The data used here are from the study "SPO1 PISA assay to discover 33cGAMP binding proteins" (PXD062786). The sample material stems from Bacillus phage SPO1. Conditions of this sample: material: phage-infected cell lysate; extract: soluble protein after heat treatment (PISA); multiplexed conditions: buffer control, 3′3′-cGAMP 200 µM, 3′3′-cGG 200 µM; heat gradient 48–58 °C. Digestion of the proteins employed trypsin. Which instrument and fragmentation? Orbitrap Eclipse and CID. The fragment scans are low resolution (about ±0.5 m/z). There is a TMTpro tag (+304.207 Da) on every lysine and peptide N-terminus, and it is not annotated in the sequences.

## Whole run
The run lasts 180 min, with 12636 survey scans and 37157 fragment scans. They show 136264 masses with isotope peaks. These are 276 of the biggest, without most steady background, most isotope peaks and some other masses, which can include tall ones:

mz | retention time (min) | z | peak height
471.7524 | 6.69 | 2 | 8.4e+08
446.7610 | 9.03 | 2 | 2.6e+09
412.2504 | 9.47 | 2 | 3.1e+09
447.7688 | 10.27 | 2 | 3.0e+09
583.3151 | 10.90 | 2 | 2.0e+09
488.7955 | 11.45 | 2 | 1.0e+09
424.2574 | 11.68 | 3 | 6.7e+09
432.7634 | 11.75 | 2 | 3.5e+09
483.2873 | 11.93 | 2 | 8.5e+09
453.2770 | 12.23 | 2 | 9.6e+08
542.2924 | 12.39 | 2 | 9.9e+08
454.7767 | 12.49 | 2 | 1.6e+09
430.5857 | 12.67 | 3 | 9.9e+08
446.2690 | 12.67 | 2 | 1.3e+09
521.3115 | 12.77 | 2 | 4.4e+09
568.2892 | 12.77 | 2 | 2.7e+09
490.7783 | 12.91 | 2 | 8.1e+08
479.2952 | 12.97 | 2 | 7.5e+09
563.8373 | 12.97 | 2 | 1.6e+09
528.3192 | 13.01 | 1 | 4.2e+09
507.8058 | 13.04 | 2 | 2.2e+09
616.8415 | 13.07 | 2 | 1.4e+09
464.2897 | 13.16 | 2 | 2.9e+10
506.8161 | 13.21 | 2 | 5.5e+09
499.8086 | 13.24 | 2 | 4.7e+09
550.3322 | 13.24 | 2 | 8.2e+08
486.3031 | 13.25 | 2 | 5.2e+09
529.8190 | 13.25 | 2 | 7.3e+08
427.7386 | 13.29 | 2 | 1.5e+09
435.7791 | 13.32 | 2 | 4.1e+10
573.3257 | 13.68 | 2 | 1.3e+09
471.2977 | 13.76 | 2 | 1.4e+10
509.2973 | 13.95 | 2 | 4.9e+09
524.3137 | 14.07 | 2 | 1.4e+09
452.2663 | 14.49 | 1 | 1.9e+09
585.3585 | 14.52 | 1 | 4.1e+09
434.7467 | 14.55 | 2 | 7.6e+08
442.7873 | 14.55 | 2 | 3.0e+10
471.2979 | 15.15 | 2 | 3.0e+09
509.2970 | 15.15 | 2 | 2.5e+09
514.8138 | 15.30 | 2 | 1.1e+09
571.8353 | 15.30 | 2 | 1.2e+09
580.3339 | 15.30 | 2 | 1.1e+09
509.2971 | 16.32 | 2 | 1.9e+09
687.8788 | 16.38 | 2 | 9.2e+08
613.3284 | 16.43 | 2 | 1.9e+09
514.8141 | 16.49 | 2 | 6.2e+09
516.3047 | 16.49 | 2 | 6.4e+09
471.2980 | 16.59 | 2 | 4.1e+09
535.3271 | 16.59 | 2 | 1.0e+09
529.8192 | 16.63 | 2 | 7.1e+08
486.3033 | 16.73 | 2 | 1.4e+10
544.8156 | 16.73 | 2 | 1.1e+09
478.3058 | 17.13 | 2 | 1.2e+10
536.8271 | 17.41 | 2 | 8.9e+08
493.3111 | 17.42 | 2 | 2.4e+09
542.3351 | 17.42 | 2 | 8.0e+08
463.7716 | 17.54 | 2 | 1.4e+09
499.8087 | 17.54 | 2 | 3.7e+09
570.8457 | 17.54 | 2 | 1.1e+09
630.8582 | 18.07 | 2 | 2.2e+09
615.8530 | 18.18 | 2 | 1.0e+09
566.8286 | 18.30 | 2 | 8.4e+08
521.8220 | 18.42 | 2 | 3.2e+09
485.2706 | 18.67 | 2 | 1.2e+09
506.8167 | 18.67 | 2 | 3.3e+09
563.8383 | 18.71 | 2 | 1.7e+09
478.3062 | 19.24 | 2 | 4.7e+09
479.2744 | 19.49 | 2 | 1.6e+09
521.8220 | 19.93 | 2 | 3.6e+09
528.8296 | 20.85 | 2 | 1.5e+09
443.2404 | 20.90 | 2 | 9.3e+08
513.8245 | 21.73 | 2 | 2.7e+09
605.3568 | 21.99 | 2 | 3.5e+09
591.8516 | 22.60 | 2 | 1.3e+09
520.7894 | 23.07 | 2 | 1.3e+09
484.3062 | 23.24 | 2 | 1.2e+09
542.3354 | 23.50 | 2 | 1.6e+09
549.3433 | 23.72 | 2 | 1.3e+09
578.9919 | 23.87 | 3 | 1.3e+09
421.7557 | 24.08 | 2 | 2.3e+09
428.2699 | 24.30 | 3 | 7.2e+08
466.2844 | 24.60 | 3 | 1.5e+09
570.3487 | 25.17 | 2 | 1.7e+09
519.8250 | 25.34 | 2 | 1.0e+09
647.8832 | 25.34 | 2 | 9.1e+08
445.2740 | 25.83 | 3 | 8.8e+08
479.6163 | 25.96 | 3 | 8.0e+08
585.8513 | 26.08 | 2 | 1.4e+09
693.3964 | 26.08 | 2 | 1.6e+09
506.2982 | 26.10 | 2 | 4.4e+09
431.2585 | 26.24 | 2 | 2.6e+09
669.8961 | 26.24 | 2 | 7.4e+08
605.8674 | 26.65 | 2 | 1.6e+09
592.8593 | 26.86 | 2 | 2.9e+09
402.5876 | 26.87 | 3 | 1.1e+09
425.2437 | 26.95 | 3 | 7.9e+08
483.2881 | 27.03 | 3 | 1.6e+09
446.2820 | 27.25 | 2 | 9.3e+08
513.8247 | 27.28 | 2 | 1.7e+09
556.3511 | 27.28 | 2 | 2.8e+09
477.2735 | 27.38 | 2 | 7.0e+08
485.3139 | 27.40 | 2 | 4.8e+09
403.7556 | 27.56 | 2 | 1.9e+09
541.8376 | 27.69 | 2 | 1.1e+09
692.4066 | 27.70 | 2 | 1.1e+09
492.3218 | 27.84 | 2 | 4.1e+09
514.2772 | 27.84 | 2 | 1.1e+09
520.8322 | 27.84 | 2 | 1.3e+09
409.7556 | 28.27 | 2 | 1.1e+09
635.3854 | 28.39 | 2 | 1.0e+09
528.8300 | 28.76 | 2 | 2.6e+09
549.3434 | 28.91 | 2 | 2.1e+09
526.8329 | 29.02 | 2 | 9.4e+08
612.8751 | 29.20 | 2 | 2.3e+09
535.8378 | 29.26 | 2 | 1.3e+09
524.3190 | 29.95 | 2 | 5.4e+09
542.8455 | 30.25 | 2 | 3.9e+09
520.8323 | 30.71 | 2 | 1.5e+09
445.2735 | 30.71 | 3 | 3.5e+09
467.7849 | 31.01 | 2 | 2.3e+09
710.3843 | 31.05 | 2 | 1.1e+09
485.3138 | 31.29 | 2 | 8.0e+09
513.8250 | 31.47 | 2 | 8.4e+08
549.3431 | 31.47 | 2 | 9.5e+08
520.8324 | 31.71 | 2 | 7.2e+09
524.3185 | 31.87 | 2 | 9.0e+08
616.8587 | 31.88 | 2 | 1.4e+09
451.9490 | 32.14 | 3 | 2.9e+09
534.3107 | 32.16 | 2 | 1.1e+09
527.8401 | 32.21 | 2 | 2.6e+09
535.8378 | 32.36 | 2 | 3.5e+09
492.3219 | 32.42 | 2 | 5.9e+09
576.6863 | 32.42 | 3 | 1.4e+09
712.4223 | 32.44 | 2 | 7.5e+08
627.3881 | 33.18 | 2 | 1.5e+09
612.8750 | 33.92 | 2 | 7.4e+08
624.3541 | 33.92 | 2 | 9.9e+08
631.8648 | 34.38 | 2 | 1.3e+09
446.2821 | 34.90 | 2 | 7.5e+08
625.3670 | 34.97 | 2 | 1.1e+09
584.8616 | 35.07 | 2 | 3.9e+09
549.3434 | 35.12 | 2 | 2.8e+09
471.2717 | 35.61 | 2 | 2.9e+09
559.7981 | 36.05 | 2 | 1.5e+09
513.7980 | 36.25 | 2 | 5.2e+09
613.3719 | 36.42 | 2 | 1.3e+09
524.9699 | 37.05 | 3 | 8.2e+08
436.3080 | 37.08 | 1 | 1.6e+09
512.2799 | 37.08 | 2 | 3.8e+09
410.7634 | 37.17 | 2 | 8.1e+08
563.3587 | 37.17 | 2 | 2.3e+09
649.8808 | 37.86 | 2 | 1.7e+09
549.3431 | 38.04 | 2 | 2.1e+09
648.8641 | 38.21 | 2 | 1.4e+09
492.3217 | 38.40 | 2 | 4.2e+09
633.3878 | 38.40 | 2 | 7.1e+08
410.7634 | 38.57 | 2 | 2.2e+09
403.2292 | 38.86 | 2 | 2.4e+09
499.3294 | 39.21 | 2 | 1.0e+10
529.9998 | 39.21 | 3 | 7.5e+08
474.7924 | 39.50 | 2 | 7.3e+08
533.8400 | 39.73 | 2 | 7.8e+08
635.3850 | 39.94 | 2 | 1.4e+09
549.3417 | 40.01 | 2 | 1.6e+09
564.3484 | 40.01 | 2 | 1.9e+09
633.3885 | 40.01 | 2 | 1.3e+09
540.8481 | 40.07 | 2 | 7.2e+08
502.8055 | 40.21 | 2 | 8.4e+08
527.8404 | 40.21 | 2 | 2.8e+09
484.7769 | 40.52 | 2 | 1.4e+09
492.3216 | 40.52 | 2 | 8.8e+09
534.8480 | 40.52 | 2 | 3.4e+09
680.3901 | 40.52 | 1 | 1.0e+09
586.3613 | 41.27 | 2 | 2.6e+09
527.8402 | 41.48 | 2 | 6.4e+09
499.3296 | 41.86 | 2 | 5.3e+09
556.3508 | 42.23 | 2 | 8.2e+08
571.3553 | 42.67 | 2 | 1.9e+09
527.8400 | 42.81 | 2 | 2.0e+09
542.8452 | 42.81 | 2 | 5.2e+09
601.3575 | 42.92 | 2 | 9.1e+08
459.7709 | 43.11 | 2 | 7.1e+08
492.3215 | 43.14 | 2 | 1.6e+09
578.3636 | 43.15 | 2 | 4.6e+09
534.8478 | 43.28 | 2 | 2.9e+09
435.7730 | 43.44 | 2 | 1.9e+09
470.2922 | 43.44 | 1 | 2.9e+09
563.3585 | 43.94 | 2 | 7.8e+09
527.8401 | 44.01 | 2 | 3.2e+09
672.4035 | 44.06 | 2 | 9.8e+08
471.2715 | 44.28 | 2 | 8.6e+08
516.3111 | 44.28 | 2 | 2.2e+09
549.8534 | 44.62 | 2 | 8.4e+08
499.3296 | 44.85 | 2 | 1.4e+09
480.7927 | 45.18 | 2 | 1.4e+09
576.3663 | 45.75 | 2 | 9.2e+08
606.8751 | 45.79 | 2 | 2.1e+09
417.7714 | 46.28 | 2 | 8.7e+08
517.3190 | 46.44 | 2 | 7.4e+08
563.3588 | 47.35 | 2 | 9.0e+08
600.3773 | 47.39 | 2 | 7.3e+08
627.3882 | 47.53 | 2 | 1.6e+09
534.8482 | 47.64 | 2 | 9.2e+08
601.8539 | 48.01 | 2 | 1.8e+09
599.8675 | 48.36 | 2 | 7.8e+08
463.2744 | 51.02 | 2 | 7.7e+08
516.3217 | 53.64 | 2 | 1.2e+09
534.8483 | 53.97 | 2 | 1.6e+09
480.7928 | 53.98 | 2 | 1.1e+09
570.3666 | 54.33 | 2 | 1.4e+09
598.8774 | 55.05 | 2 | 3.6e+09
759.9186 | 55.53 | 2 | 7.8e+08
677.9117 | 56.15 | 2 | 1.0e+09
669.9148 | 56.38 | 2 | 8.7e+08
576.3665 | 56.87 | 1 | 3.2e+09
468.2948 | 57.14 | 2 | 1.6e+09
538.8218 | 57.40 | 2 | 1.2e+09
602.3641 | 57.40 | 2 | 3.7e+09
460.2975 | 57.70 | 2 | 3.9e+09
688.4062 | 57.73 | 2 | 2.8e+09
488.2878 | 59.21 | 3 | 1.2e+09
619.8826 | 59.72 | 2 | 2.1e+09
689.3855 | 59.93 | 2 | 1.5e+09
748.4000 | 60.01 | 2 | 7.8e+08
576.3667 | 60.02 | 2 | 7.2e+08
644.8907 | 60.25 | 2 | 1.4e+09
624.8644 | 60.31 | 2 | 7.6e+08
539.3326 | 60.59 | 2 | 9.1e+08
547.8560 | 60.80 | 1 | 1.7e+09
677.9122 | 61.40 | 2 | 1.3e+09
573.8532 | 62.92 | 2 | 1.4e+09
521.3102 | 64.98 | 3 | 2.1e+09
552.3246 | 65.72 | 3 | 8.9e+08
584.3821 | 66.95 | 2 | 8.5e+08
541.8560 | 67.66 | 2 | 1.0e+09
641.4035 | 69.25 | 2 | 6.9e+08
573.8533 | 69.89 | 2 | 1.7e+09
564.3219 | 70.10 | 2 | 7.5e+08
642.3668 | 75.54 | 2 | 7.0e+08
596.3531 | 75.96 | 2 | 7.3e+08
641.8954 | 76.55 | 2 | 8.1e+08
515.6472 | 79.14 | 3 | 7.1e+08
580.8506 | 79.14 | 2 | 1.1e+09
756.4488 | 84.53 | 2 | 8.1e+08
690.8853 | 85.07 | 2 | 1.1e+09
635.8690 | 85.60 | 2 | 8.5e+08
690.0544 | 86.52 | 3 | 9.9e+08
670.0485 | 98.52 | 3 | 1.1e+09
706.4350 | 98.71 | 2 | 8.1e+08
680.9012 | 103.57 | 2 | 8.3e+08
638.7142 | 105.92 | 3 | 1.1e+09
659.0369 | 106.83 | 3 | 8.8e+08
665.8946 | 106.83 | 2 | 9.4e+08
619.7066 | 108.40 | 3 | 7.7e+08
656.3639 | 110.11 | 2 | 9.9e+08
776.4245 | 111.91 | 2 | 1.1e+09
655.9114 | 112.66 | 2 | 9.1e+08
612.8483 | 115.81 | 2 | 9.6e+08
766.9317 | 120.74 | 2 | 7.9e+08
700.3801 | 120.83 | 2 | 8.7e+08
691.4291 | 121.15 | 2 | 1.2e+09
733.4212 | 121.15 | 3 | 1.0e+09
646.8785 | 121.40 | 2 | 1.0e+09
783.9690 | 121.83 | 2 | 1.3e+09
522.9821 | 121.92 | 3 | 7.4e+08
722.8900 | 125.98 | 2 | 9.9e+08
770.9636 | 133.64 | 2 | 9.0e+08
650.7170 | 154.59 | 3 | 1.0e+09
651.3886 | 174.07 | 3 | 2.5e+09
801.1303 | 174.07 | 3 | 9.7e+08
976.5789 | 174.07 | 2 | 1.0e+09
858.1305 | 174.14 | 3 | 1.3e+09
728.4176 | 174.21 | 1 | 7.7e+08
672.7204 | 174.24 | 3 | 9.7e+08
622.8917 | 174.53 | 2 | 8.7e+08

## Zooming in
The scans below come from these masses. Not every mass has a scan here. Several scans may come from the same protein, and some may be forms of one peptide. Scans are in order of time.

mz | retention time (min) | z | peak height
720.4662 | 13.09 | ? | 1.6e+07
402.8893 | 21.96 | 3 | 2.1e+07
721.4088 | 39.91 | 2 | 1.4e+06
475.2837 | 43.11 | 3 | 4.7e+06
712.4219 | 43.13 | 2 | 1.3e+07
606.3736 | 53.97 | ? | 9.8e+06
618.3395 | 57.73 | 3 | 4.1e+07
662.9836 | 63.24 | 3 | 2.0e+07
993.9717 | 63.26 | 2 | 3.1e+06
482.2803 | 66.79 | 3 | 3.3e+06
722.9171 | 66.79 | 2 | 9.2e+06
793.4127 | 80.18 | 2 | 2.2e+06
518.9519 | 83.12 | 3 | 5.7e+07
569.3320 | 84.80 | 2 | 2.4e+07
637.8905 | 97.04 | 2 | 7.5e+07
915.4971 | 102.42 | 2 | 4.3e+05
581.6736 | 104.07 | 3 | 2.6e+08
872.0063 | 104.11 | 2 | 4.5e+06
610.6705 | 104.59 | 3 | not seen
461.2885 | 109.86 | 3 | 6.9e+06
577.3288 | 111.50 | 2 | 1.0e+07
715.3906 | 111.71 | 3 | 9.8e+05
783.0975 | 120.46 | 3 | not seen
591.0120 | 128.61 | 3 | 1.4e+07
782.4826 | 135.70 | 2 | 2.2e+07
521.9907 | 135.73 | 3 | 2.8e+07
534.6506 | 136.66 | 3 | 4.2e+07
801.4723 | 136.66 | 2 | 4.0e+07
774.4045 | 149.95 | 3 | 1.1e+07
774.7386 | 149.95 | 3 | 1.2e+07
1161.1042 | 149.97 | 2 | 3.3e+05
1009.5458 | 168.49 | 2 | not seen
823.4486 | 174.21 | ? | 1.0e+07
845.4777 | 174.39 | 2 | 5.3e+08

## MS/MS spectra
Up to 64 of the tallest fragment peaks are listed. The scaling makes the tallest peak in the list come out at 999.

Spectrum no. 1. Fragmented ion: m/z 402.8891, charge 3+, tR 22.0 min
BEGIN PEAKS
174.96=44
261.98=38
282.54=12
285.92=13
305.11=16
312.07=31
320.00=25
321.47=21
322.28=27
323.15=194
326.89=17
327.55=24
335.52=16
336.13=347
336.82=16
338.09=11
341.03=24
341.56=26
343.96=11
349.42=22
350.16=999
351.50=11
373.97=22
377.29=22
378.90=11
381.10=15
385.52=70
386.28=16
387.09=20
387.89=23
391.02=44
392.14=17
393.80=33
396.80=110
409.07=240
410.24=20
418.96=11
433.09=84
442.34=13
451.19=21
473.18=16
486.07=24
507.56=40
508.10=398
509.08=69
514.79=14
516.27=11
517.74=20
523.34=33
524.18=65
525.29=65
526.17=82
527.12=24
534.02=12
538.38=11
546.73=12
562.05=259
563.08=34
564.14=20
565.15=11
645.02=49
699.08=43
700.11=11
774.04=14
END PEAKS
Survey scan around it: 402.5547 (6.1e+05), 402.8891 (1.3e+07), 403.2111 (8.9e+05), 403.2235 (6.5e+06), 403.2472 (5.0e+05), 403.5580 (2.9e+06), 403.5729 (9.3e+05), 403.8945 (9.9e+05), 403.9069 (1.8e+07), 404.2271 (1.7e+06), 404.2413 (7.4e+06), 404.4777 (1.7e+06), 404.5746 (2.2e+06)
Peak annotations:
y1 +R: 174.96
y2 +S: 261.98
y3 +F: 409.07
y4 +V: 508.10
y5(2+) +H: 323.15
b1 +Q: 433.09
b2 +E: 562.05
b3(2+) +H: 350.16
p-18(3+): 396.80
y3 13C: 410.24
y4 13C: 509.08
b2 13C: 563.08
First choice: QEHVFSR, very strong

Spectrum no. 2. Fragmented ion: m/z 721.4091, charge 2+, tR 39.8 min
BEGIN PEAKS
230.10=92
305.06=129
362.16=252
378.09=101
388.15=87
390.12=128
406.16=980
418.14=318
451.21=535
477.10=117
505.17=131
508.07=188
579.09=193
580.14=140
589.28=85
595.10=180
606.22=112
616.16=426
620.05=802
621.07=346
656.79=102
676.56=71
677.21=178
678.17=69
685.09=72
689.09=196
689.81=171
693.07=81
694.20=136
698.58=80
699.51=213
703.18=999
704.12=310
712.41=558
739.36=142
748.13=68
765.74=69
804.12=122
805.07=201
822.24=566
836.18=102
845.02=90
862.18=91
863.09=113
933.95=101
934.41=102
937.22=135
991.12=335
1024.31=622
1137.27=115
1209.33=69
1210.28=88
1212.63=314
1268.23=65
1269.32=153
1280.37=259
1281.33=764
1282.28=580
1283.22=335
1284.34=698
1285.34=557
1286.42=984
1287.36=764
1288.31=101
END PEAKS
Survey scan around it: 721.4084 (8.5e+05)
Peak annotations:
y1 +K: 451.21
y2 +G: 508.07
y3 +A: 579.09
b1 +G: 362.16
b2 +D: 477.10
b3 +E: 606.22
b4 +A: 677.21
b7 +SVA: 934.41
y5-17: 748.13
p-18(2+): 712.41
b4 13C: 678.17
First choice: GDEASVAGK, strong

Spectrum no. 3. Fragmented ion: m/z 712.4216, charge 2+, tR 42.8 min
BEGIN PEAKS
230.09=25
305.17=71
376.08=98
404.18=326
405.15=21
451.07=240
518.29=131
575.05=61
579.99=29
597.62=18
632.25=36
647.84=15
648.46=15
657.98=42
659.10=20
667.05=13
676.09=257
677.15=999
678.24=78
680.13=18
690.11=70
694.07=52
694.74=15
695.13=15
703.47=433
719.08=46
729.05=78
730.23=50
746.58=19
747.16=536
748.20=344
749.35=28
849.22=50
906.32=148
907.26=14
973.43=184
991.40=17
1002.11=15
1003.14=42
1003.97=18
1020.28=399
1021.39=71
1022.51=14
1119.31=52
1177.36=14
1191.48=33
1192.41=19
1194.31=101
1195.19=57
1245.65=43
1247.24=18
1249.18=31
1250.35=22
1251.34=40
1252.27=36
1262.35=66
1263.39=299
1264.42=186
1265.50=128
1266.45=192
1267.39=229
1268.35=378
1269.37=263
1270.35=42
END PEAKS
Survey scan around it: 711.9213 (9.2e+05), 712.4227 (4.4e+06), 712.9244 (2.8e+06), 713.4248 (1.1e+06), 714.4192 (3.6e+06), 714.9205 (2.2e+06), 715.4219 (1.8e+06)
Peak annotations:
y1 +K: 451.07
y2 +E: 579.99
y3 +P: 677.15
y4 +A: 748.20
y5 +T: 849.22
y6 +G: 906.32
y7 +N: 1020.28
b1 +V: 404.18
b2 +N: 518.29
b3 +G: 575.05
b4 +T: 676.09
b5 +A: 747.16
b7 +PE: 973.43
b5-18: 729.05
a1: 376.08
p-18(2+): 703.47
b1 13C: 405.15
y3 13C: 678.24
y4 13C: 749.35
y6 13C: 907.26
y7 13C: 1021.39
First choice: VNGTAPEK, very strong

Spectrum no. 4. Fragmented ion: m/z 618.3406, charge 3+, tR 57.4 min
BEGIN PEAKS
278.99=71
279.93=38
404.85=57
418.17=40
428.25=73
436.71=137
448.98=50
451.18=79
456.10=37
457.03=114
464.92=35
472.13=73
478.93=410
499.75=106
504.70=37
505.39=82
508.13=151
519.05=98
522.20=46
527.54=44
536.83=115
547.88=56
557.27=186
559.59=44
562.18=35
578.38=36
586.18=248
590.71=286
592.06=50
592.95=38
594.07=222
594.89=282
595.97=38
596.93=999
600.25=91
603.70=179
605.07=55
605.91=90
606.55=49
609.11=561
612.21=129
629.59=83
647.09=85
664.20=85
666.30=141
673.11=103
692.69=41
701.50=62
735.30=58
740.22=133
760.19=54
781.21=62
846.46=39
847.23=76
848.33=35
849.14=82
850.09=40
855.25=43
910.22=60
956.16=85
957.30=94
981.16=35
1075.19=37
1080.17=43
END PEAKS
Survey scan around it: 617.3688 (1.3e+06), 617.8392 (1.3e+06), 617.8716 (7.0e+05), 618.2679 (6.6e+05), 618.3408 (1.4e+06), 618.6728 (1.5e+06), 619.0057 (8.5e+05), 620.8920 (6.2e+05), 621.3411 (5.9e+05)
Peak annotations:
y1 +K: 451.18
y2 +G: 508.13
y4 +AS: 666.30
y5 +D: 781.21
y6 +E: 910.22
y8(2+) +HA: 559.59
y9(2+) +V: 609.11
b4: 735.30
b5(2+) +H: 436.71
b6(2+) +A: 472.13
b7(2+) +E: 536.83
b8(2+) +D: 594.07
b9(2+) +A: 629.59
b10(2+) +S: 673.11
y9-18(2+): 600.25
b10-18(2+): 664.20
p-18(3+): 612.21
First choice: M[Oxidation]IAVHAEDASGK, very strong

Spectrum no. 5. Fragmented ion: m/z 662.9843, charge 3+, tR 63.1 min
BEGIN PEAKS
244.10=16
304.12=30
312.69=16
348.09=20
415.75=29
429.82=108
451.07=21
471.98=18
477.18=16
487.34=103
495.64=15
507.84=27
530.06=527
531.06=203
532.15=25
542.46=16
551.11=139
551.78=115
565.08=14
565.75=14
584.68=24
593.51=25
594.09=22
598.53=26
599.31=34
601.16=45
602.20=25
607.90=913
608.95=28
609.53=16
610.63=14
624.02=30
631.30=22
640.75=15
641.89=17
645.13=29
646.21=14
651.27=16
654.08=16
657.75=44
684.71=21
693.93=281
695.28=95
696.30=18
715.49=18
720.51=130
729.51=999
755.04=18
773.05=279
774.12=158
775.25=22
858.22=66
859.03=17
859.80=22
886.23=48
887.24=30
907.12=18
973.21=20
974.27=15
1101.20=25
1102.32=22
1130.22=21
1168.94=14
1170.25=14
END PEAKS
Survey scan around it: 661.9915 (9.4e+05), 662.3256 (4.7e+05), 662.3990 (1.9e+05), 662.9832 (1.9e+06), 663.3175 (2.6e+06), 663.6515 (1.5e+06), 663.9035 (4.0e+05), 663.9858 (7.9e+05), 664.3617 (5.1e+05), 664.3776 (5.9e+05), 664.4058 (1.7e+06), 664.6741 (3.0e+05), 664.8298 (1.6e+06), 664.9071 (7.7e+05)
Peak annotations:
y2 +ER: 304.12
y4 +PE: 530.06
y5 +A: 601.16
y7 +DG: 773.05
y8 +I: 886.23
y9(2+) +Q: 507.84
b3 +TAM[Oxidation]: 624.02
b4 +A: 695.28
b5 +Y: 858.22
b5(2+): 429.82
b6 +D: 973.21
b6(2+): 487.34
b7 +Q: 1101.20
b7(2+): 551.11
b8(2+) +I: 607.90
b10(2+) +DG: 693.93
b11(2+) +A: 729.51
b10-18(2+): 684.71
b11-18(2+): 720.51
y4 13C: 531.06
b4 13C: 696.30
y7 13C: 774.12
b5 13C: 859.03
y8 13C: 887.24
b6 13C: 974.27
First choice: TAM[Oxidation]AYDQIDGAPEER, very strong

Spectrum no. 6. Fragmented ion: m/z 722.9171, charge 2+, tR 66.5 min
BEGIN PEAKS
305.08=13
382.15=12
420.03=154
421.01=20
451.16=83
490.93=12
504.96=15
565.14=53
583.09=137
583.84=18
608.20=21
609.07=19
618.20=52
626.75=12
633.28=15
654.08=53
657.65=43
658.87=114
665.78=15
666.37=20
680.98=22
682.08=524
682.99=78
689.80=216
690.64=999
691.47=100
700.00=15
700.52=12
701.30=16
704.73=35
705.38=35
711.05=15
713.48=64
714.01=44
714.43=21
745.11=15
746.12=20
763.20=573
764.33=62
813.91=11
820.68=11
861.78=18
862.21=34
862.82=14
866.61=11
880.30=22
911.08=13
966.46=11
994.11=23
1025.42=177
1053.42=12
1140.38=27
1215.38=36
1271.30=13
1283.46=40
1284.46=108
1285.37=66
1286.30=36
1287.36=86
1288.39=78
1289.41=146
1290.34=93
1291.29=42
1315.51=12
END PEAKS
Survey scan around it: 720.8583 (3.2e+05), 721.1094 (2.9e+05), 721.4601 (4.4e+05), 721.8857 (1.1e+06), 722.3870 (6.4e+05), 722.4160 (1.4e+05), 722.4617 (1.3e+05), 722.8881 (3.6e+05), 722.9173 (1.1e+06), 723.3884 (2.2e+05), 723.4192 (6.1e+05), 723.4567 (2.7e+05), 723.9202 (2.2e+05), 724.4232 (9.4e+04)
Peak annotations:
y1 +K: 451.16
y4 +PTN: 763.20
y6 +YV: 1025.42
b1 +D: 420.03
b2 +Y: 583.09
b3 +V: 682.08
b5 +PT: 880.30
a3: 654.08
b1 13C: 421.01
b3 13C: 682.99
y4 13C: 764.33
First choice: DYVPTNK, very strong

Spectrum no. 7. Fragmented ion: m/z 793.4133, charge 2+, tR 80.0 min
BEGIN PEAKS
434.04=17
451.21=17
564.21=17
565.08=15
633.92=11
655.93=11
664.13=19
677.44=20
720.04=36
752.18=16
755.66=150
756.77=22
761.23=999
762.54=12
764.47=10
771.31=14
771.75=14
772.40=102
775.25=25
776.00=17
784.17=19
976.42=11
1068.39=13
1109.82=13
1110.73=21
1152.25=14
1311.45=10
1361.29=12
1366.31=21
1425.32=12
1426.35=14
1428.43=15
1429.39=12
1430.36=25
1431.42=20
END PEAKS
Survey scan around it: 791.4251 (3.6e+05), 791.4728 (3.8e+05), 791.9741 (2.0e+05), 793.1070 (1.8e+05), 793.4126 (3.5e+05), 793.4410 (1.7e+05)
Peak annotations: -
First choice: EAESTFVVM[Oxidation]PR, strong

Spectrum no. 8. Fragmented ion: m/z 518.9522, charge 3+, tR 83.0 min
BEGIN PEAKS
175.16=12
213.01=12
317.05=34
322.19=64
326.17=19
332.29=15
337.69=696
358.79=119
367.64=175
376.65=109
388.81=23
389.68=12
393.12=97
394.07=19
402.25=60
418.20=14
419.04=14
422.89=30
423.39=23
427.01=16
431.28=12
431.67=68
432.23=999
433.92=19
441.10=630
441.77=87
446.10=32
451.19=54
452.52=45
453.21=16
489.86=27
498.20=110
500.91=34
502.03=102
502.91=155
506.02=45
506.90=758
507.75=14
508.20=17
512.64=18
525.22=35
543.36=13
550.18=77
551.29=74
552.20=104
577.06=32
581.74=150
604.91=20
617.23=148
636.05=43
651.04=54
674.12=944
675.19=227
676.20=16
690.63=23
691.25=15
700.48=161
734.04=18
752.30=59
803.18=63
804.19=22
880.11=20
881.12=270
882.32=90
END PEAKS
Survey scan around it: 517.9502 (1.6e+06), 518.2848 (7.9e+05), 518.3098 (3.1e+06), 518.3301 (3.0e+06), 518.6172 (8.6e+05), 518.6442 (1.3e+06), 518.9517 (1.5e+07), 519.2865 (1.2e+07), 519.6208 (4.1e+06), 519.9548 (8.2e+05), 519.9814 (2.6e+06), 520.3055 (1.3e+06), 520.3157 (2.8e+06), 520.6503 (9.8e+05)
Peak annotations:
y2 +FR: 322.19
y3 +A: 393.12
y4 +I: 506.02
y5 +A: 577.06
y6 +P: 674.12
y6(2+): 337.69
y7 +E: 803.18
y7(2+): 402.25
y8(2+) +T: 452.52
y9(2+) +T: 502.91
b3 +SGT: 550.18
b4 +T: 651.04
b5 +T: 752.30
b5(2+): 376.65
b6 +E: 881.12
b6(2+): 441.10
b7(2+) +P: 489.86
b8(2+) +A: 525.22
b9(2+) +I: 581.74
b10(2+) +A: 617.23
b11(2+) +F: 690.63
b6-18(2+): 432.23
y3 13C: 394.07
y6 13C: 675.19
y7 13C: 804.19
b6 13C: 882.32
First choice: SGTTTEPAIAFR, very strong

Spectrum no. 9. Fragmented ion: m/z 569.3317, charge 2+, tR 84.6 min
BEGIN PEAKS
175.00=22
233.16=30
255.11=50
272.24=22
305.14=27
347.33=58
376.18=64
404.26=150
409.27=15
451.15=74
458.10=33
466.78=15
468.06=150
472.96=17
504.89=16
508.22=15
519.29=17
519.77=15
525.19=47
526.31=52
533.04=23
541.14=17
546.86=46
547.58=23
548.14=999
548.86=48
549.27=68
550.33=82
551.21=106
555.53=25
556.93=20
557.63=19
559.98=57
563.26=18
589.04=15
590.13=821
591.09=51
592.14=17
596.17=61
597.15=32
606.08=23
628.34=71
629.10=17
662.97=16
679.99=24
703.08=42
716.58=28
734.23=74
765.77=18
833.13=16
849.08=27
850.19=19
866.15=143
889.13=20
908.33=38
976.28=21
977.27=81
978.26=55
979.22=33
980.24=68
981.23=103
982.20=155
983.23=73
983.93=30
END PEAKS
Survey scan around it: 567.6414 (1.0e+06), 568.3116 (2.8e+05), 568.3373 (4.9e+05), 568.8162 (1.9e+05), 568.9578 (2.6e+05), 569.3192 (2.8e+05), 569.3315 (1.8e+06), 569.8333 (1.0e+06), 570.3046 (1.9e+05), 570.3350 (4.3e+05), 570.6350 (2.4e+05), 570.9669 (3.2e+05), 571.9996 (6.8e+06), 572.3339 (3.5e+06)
Peak annotations:
y1 +R: 175.00
y4 +LYP: 548.14
y6 +AD: 734.23
b1 +V: 404.26
b3 +AD: 590.13
b5 +LY: 866.15
a1: 376.18
b3 13C: 591.09
First choice: VADLYPR, strong

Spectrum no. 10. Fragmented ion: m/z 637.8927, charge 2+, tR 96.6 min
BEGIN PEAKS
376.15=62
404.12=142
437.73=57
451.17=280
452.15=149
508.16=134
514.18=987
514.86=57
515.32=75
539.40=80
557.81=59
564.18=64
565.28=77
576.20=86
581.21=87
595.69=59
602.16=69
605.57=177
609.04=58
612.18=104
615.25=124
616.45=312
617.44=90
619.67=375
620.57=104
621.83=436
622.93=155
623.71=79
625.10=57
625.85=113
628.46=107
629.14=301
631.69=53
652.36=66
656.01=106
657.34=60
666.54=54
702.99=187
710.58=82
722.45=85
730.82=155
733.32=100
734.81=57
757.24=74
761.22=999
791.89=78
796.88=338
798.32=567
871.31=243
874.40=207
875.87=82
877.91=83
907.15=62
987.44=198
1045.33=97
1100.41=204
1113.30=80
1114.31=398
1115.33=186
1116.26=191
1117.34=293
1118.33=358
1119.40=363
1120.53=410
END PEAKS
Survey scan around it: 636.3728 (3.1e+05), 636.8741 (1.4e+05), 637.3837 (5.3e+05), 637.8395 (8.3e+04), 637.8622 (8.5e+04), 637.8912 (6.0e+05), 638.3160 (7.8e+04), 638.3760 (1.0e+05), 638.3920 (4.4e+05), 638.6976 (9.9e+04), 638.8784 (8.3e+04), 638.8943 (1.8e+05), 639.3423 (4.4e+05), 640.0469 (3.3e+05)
Peak annotations:
y4: 514.18
y6 +QD: 757.24
y7 +N: 871.31
b1 +V: 404.12
b4 +NQD: 761.22
b5 +L: 874.40
b6 +I: 987.44
b7 +I: 1100.41
y5-17: 612.18
a1: 376.15
First choice: VNQDLIIR, very strong

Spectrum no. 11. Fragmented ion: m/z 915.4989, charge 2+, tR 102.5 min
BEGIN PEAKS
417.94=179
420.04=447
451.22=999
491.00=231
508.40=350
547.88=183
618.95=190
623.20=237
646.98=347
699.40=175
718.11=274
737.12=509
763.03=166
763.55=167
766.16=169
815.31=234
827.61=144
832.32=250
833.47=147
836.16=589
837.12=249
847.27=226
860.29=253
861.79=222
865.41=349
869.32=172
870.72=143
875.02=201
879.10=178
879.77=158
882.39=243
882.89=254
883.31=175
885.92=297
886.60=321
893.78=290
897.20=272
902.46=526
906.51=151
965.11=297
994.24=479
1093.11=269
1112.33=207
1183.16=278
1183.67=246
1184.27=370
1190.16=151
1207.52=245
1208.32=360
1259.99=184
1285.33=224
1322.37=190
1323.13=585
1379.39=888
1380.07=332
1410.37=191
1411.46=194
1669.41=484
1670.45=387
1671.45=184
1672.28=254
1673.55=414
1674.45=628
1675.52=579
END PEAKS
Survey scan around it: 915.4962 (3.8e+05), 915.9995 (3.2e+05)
Peak annotations:
y1 +K: 451.22
y3 +GD: 623.20
y4 +N: 737.12
y5 +V: 836.16
y6 +E: 965.11
y7 +F: 1112.33
y8 +A: 1183.16
y11 +AGV: 1410.37
b1 +D: 420.04
b2 +A: 491.00
b4 +GV: 646.98
b5 +A: 718.11
b6 +F: 865.41
b7 +E: 994.24
b9 +VN: 1207.52
b11 +GD: 1379.39
y10-17: 1322.37
b6-18: 847.27
p-18(2+): 906.51
y5 13C: 837.12
y11 13C: 1411.46
First choice: DAGVAFEVNGDK, very strong

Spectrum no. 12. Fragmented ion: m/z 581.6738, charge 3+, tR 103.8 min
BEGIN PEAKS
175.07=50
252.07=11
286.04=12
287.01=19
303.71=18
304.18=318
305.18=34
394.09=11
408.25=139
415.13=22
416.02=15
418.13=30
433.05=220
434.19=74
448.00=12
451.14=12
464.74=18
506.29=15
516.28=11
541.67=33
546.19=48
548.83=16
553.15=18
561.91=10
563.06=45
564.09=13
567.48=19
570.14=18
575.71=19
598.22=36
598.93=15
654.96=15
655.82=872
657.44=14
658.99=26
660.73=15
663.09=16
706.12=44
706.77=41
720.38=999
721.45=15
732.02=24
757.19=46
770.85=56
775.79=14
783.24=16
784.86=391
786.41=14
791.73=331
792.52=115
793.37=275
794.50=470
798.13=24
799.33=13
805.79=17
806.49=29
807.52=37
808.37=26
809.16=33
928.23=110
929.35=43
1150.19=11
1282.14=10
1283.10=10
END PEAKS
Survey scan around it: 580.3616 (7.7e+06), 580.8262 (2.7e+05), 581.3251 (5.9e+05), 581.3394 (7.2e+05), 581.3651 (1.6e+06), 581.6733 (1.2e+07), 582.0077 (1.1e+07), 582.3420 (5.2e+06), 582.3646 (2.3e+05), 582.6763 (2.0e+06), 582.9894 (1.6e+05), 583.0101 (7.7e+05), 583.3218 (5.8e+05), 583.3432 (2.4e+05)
Peak annotations:
y1 +R: 175.07
y2 +E: 304.18
y3 +E: 433.05
y8: 928.23
b1 +I: 418.13
b2 +Q: 546.19
b4(2+) +LR: 408.25
b7(2+) +PVA: 541.67
b8(2+) +I: 598.22
b9(2+) +D: 655.82
b10(2+) +E: 720.38
b11(2+) +E: 784.86
y3-18: 415.13
y3 13C: 434.19
y8 13C: 929.35
First choice: IQLRPVAIDEER, very strong

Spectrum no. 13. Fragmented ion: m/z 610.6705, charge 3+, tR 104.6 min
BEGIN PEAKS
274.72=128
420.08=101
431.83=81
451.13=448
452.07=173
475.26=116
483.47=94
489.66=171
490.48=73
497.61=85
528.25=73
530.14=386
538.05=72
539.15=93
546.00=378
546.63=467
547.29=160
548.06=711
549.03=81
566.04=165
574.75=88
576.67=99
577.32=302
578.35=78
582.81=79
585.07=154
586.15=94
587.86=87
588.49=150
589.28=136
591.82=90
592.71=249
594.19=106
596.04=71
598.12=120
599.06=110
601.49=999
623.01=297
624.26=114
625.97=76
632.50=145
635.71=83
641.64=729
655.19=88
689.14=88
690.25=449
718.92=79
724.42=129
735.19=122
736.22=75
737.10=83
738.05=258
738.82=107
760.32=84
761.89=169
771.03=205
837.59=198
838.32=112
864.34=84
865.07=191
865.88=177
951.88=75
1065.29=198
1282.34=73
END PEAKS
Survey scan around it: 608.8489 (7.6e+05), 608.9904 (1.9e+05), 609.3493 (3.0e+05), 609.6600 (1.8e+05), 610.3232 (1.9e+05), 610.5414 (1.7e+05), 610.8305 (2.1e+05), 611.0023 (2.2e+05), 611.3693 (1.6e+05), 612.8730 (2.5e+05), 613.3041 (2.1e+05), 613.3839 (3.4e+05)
Same neutral mass as scan 11, in a different charge state, but 2 min later. The peaks in common include scan 11's b1, b6, y1, y3 and y4.
Peak annotations:
y1 +K: 451.13
y2 +D: 566.04
y3 +G: 623.01
y4 +N: 737.10
y6(2+) +EV: 483.47
y9 +VAF: 1282.34
y9(2+): 641.64
b1 +D: 420.08
b3 +AG: 548.06
b6 +VAF: 865.07
b7(2+) +E: 497.61
b8(2+) +V: 547.29
b11(2+) +NGD: 690.25
b3-18: 530.14
b8-18(2+): 538.05
y1 13C: 452.07
b3 13C: 549.03
First choice: DAGVAFEVNGDK, strong

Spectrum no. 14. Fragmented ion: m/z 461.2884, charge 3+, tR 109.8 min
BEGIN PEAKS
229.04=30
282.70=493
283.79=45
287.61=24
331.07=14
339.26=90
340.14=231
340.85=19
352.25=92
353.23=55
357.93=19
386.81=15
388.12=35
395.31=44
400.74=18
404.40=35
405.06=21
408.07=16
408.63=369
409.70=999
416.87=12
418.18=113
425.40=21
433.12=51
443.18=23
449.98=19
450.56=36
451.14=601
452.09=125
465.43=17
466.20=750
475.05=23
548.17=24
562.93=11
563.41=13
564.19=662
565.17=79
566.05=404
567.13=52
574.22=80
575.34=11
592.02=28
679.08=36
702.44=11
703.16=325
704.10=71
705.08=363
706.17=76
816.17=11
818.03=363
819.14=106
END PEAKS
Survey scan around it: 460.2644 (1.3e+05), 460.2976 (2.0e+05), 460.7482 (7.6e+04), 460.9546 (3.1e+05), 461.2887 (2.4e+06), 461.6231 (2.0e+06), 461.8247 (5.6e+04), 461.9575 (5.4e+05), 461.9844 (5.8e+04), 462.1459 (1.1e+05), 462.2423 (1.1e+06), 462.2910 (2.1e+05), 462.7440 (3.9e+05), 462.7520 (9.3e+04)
Peak annotations:
y1 +K: 451.14
y2 +D: 566.05
y3(2+) +I: 340.14
b1 +I: 418.18
b2 +G: 475.05
b3 +V: 574.22
b4 +E: 703.16
b4(2+): 352.25
b5(2+) +I: 408.63
b6(2+) +D: 466.20
y1-18: 433.12
y2-18: 548.17
y1 13C: 452.09
y2 13C: 567.13
b3 13C: 575.34
b4 13C: 704.10
First choice: IGVEIDK, very strong

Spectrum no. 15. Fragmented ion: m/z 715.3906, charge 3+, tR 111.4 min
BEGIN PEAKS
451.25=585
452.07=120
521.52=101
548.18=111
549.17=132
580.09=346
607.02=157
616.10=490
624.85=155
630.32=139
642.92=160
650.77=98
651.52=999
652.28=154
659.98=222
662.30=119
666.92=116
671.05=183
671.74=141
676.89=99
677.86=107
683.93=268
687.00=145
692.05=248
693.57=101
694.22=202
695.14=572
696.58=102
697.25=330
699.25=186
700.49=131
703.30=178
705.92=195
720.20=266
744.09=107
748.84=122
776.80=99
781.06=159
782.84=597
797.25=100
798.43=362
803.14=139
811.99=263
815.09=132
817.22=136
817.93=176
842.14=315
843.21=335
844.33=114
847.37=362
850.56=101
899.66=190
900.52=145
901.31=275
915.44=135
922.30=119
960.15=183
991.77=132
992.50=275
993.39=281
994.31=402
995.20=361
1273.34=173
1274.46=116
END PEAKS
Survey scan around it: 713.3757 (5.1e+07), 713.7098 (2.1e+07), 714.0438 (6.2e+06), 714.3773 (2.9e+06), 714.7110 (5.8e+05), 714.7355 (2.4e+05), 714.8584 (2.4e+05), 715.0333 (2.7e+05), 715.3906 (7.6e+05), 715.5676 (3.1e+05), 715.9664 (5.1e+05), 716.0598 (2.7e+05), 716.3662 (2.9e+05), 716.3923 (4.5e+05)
Peak annotations:
y1 +K: 451.25
y2 +E: 580.09
y3 +D: 695.14
y4 +F: 842.14
b4: 744.09
b5 +V: 843.21
b9(2+): 616.10
b12(2+) +AFD: 782.84
b13(2+) +E: 847.37
b6-18: 922.30
y9(2+) or b10(2+): 651.52
y1 13C: 452.07
b5 13C: 844.33
First choice: RGEPVPGSFAFDEK, very strong

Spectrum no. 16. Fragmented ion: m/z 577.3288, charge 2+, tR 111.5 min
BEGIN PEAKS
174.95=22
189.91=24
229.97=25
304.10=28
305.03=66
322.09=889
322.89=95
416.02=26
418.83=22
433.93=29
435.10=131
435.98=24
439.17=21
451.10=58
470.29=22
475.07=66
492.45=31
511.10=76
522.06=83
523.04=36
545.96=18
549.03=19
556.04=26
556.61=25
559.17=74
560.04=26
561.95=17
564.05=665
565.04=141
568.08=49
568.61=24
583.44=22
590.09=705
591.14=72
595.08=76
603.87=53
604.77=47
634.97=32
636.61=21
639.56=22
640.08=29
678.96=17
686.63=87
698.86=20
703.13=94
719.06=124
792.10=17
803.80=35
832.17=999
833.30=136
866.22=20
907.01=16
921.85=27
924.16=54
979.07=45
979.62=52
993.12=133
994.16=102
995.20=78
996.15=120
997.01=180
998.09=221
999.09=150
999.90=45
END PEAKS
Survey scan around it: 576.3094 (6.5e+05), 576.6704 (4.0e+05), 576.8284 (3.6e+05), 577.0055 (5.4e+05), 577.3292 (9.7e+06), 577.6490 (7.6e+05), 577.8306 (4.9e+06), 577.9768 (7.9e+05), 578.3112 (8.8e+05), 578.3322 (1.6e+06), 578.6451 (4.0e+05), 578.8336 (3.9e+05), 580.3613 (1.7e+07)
Peak annotations:
y1 +R: 174.95
y2 +F: 322.09
y3 +E: 451.10
y4 +I: 564.05
b2 +GI: 475.07
b3 +D: 590.09
b4 +I: 703.13
b5 +E: 832.17
y2-17: 305.03
y3-17: 433.93
y4 13C: 565.04
b3 13C: 591.14
b5 13C: 833.30
First choice: GIDIEFR, very strong

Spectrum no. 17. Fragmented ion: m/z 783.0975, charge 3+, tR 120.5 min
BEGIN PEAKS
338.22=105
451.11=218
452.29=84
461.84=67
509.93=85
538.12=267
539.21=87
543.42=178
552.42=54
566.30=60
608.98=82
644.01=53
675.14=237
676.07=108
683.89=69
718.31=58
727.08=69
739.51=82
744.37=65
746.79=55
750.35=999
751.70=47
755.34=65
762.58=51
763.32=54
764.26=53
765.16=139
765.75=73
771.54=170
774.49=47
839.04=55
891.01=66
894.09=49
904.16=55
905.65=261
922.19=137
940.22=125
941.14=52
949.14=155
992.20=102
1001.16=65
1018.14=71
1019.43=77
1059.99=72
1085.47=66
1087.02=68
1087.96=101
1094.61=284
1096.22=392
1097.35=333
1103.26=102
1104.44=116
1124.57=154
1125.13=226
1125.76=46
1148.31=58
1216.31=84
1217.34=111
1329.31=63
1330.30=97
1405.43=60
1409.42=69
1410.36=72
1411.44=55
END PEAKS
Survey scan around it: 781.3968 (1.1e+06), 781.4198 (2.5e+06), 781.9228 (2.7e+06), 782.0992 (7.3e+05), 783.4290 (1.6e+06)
Peak annotations:
y1 +K: 451.11
y2 +S: 538.12
y3 +H: 675.14
y3(2+): 338.22
y5 +TQ: 904.16
y7(2+) +IN: 566.30
b5: 940.22
b6 +Y: 1103.26
b7 +I: 1216.31
b7(2+): 608.98
b12(2+): 905.65
b5-18: 922.19
y1 13C: 452.29
y2 13C: 539.21
y3 13C: 676.07
b5 13C: 941.14
First choice: EIYETYIINTQHSK, very strong

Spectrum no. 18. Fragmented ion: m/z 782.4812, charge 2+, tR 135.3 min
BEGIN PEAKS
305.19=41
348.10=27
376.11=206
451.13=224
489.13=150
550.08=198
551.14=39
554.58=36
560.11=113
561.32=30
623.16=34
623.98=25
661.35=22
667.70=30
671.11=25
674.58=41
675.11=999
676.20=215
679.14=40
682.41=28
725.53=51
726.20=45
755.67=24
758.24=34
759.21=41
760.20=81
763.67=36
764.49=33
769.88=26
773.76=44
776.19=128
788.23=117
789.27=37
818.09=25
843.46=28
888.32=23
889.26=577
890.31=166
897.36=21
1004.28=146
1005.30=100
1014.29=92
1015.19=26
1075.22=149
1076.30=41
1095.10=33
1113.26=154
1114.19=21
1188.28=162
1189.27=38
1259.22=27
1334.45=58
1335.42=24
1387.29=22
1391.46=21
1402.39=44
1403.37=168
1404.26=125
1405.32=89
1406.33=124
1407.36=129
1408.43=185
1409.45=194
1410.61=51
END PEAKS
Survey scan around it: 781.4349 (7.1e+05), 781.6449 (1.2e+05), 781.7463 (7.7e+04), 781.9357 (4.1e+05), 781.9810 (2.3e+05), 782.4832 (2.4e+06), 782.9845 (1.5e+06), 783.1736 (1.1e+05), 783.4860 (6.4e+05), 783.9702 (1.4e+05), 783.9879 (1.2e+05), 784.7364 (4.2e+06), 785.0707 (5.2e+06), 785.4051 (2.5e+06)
Peak annotations:
y1 +K: 451.13
y2 +V: 550.08
y3 +E: 679.14
y4 +P: 776.19
y5 +L: 889.26
y6 +D: 1004.28
y7 +A: 1075.22
b1 +A: 376.11
b2 +L: 489.13
b3 +A: 560.11
b4 +D: 675.11
b5 +L: 788.23
b7 +PE: 1014.29
b8 +V: 1113.26
y4-18: 758.24
y4-17: 759.21
a1: 348.10
a5: 760.20
y2 13C: 551.14
b4 13C: 676.20
b5 13C: 789.27
y5 13C: 890.31
y6 13C: 1005.30
b7 13C: 1015.19
y7 13C: 1076.30
b8 13C: 1114.19
First choice: ALADLPEVK, very strong

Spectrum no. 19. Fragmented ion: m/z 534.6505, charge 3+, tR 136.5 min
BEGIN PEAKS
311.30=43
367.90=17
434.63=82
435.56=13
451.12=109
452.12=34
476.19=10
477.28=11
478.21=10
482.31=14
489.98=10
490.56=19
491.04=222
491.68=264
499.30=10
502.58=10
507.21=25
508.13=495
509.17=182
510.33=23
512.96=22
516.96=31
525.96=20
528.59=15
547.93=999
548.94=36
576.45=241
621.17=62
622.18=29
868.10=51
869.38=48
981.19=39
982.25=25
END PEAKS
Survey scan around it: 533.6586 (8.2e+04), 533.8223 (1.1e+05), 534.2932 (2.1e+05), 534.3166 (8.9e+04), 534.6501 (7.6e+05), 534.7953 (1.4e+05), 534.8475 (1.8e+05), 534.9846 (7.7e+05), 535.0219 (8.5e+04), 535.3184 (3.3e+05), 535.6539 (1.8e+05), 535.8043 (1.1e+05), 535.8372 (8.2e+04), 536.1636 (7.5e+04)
Peak annotations:
y1 +K: 451.12
y2 +G: 508.13
y3 +L: 621.17
b5: 868.10
b5(2+): 434.63
b6 +L: 981.19
b6(2+): 491.68
b7(2+) +L: 547.93
b8(2+) +G: 576.45
y1 13C: 452.12
y2 13C: 509.17
y3 13C: 622.18
b6 13C: 982.25
First choice: AYAEELLGK, very strong

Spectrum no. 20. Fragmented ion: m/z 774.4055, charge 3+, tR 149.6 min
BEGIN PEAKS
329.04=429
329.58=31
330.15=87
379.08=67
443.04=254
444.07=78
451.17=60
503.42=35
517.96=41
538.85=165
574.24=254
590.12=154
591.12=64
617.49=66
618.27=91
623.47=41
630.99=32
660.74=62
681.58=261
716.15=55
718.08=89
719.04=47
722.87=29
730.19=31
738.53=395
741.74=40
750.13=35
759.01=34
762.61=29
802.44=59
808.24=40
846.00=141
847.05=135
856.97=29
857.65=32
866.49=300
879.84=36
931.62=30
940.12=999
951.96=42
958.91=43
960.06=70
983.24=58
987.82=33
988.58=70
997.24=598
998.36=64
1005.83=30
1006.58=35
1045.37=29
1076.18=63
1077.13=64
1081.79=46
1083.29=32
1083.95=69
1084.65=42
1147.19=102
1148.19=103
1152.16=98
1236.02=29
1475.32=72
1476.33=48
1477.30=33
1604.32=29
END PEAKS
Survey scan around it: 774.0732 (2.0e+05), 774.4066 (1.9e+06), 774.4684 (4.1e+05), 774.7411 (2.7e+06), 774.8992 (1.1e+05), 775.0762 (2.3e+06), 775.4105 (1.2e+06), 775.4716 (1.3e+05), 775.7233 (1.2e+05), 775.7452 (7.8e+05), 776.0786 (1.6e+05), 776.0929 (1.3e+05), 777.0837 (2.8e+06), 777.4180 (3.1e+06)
Peak annotations:
y3 +PGR: 329.04
y4 +N: 443.04
y5 +F: 590.12
y6 +Q: 718.08
y7 +Q: 846.00
b3 +LLS: 618.27
b7: 1076.18
b7(2+): 538.85
b8 +A: 1147.19
b8(2+): 574.24
b10(2+) +SQ: 681.58
b11(2+) +I: 738.53
b12(2+) +Q: 802.44
b13(2+) +Q: 866.49
b14(2+) +F: 940.12
b15(2+) +N: 997.24
b16(2+) +P: 1045.37
b15-18(2+): 987.82
y4 13C: 444.07
y5 13C: 591.12
y6 13C: 719.04
First choice: LLSEEEAASQIQQFNPGR, very strong

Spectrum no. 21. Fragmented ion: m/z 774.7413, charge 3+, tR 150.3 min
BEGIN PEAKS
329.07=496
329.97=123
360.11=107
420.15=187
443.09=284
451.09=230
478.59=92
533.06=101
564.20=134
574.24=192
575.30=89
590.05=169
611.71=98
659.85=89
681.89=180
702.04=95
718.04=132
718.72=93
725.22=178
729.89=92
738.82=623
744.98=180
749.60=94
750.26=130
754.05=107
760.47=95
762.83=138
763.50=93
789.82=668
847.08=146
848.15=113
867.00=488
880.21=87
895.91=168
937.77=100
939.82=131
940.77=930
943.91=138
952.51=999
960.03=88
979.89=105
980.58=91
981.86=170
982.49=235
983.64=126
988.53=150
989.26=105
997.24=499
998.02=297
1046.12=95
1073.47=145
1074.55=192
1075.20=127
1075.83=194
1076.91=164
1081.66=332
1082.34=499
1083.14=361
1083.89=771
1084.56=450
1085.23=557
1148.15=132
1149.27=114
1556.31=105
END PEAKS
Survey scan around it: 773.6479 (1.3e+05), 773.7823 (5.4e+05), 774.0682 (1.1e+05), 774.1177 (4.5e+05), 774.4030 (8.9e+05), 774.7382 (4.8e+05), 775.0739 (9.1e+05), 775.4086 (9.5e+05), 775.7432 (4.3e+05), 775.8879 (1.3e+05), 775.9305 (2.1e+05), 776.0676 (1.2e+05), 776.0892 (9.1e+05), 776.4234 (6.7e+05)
Peak annotations:
y3 +PGR: 329.07
y4 +N: 443.09
y16(2+): 895.91
y17(2+) +L: 952.51
b10(2+): 681.89
b11(2+) +I: 738.82
b15(2+): 997.24
b17(2+) +PG: 1074.55
First choice: LLSEEEAASQIQQFNPGR picked at isotope +1, weak or LLSEEEAASQIQ[Deamidated]QFNPGR, very weak
The 1 Da shift has two readings: isotope or deamidation.

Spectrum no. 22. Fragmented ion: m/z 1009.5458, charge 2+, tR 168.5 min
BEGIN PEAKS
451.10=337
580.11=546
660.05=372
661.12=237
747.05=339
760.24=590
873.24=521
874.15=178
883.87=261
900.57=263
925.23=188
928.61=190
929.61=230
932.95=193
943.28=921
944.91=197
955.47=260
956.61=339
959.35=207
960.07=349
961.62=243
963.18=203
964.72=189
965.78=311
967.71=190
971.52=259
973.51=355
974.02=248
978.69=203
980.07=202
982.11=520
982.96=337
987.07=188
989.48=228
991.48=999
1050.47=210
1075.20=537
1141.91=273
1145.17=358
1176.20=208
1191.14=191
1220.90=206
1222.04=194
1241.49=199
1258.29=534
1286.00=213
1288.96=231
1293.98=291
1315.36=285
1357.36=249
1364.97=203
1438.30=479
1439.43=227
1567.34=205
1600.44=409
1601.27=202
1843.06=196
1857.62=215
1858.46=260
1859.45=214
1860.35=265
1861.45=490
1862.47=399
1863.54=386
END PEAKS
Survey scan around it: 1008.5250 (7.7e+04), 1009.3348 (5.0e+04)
Peak annotations:
y1 +K: 451.10
y2 +E: 580.11
y5 +TFD: 943.28
y7 +SD: 1145.17
y8 +L: 1258.29
y9 +V: 1357.36
y11 +NE: 1600.44
b4: 760.24
b5 +L: 873.24
b6 +S: 960.07
b7 +D: 1075.20
b8 +T: 1176.20
b10 +FD: 1438.30
b11 +E: 1567.34
y5-18: 925.23
b5 13C: 874.15
b10 13C: 1439.43
y11 13C: 1601.27
First choice: LNEVLSDTFDEK, very strong

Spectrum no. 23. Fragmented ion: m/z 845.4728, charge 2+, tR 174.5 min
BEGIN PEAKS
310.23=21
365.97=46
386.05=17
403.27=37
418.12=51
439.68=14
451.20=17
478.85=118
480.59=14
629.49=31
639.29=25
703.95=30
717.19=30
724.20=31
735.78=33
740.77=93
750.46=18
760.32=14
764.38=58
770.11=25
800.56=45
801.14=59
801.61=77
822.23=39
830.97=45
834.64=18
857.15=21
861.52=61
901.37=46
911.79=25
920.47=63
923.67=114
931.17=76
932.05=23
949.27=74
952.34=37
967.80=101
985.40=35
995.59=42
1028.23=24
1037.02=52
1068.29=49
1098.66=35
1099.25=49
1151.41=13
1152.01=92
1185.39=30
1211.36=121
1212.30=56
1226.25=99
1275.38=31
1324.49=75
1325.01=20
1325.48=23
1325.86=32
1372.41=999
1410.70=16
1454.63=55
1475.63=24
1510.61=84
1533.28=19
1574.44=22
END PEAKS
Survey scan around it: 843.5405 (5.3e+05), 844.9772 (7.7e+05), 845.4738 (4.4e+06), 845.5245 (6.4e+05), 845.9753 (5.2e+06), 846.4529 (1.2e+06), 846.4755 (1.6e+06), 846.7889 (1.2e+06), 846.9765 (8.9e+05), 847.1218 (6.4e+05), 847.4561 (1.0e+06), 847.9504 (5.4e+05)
Peak annotations:
y3 +M[Oxidation]EA: 365.97
y4 +L: 478.85
b1 +L: 418.12
b5: 857.15
b6 +Q: 985.40
b8 +LI: 1211.36
b9 +L: 1324.49
y9-17: 1028.23
b10-17: 1454.63
b8 13C: 1212.30
First choice: LLNDPQLILM[Oxidation]EA, strong

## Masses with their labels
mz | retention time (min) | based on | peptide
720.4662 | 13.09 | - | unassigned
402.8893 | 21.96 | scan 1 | QEHVFSR
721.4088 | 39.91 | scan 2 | GDEASVAGK
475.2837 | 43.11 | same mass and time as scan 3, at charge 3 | VNGTAPEK
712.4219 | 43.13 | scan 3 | VNGTAPEK
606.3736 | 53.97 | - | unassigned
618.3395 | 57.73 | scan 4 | M[Oxidation]IAVHAEDASGK
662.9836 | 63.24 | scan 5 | TAM[Oxidation]AYDQIDGAPEER
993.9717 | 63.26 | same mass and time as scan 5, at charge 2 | TAM[Oxidation]AYDQIDGAPEER
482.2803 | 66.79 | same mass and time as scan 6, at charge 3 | DYVPTNK
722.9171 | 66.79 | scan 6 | DYVPTNK
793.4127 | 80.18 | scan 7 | EAESTFVVM[Oxidation]PR
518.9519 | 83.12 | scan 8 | SGTTTEPAIAFR
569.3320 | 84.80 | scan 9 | VADLYPR
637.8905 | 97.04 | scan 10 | VNQDLIIR
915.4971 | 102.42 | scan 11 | DAGVAFEVNGDK
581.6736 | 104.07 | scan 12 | IQLRPVAIDEER
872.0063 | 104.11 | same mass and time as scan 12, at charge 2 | IQLRPVAIDEER
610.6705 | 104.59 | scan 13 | DAGVAFEVNGDK
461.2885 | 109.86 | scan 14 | IGVEIDK
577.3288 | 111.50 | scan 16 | GIDIEFR
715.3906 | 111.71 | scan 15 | RGEPVPGSFAFDEK
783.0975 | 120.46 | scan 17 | EIYETYIINTQHSK
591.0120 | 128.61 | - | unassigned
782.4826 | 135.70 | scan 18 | ALADLPEVK
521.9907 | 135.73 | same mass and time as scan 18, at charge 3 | ALADLPEVK
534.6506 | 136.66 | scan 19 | AYAEELLGK
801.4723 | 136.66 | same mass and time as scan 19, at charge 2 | AYAEELLGK
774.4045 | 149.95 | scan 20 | LLSEEEAASQIQQFNPGR
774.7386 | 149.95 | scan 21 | LLSEEEAASQIQQFNPGR picked at isotope +1 (uncertain)
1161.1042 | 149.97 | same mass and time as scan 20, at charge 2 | LLSEEEAASQIQQFNPGR
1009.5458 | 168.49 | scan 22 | LNEVLSDTFDEK
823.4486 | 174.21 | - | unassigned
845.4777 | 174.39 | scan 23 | LLNDPQLILM[Oxidation]EA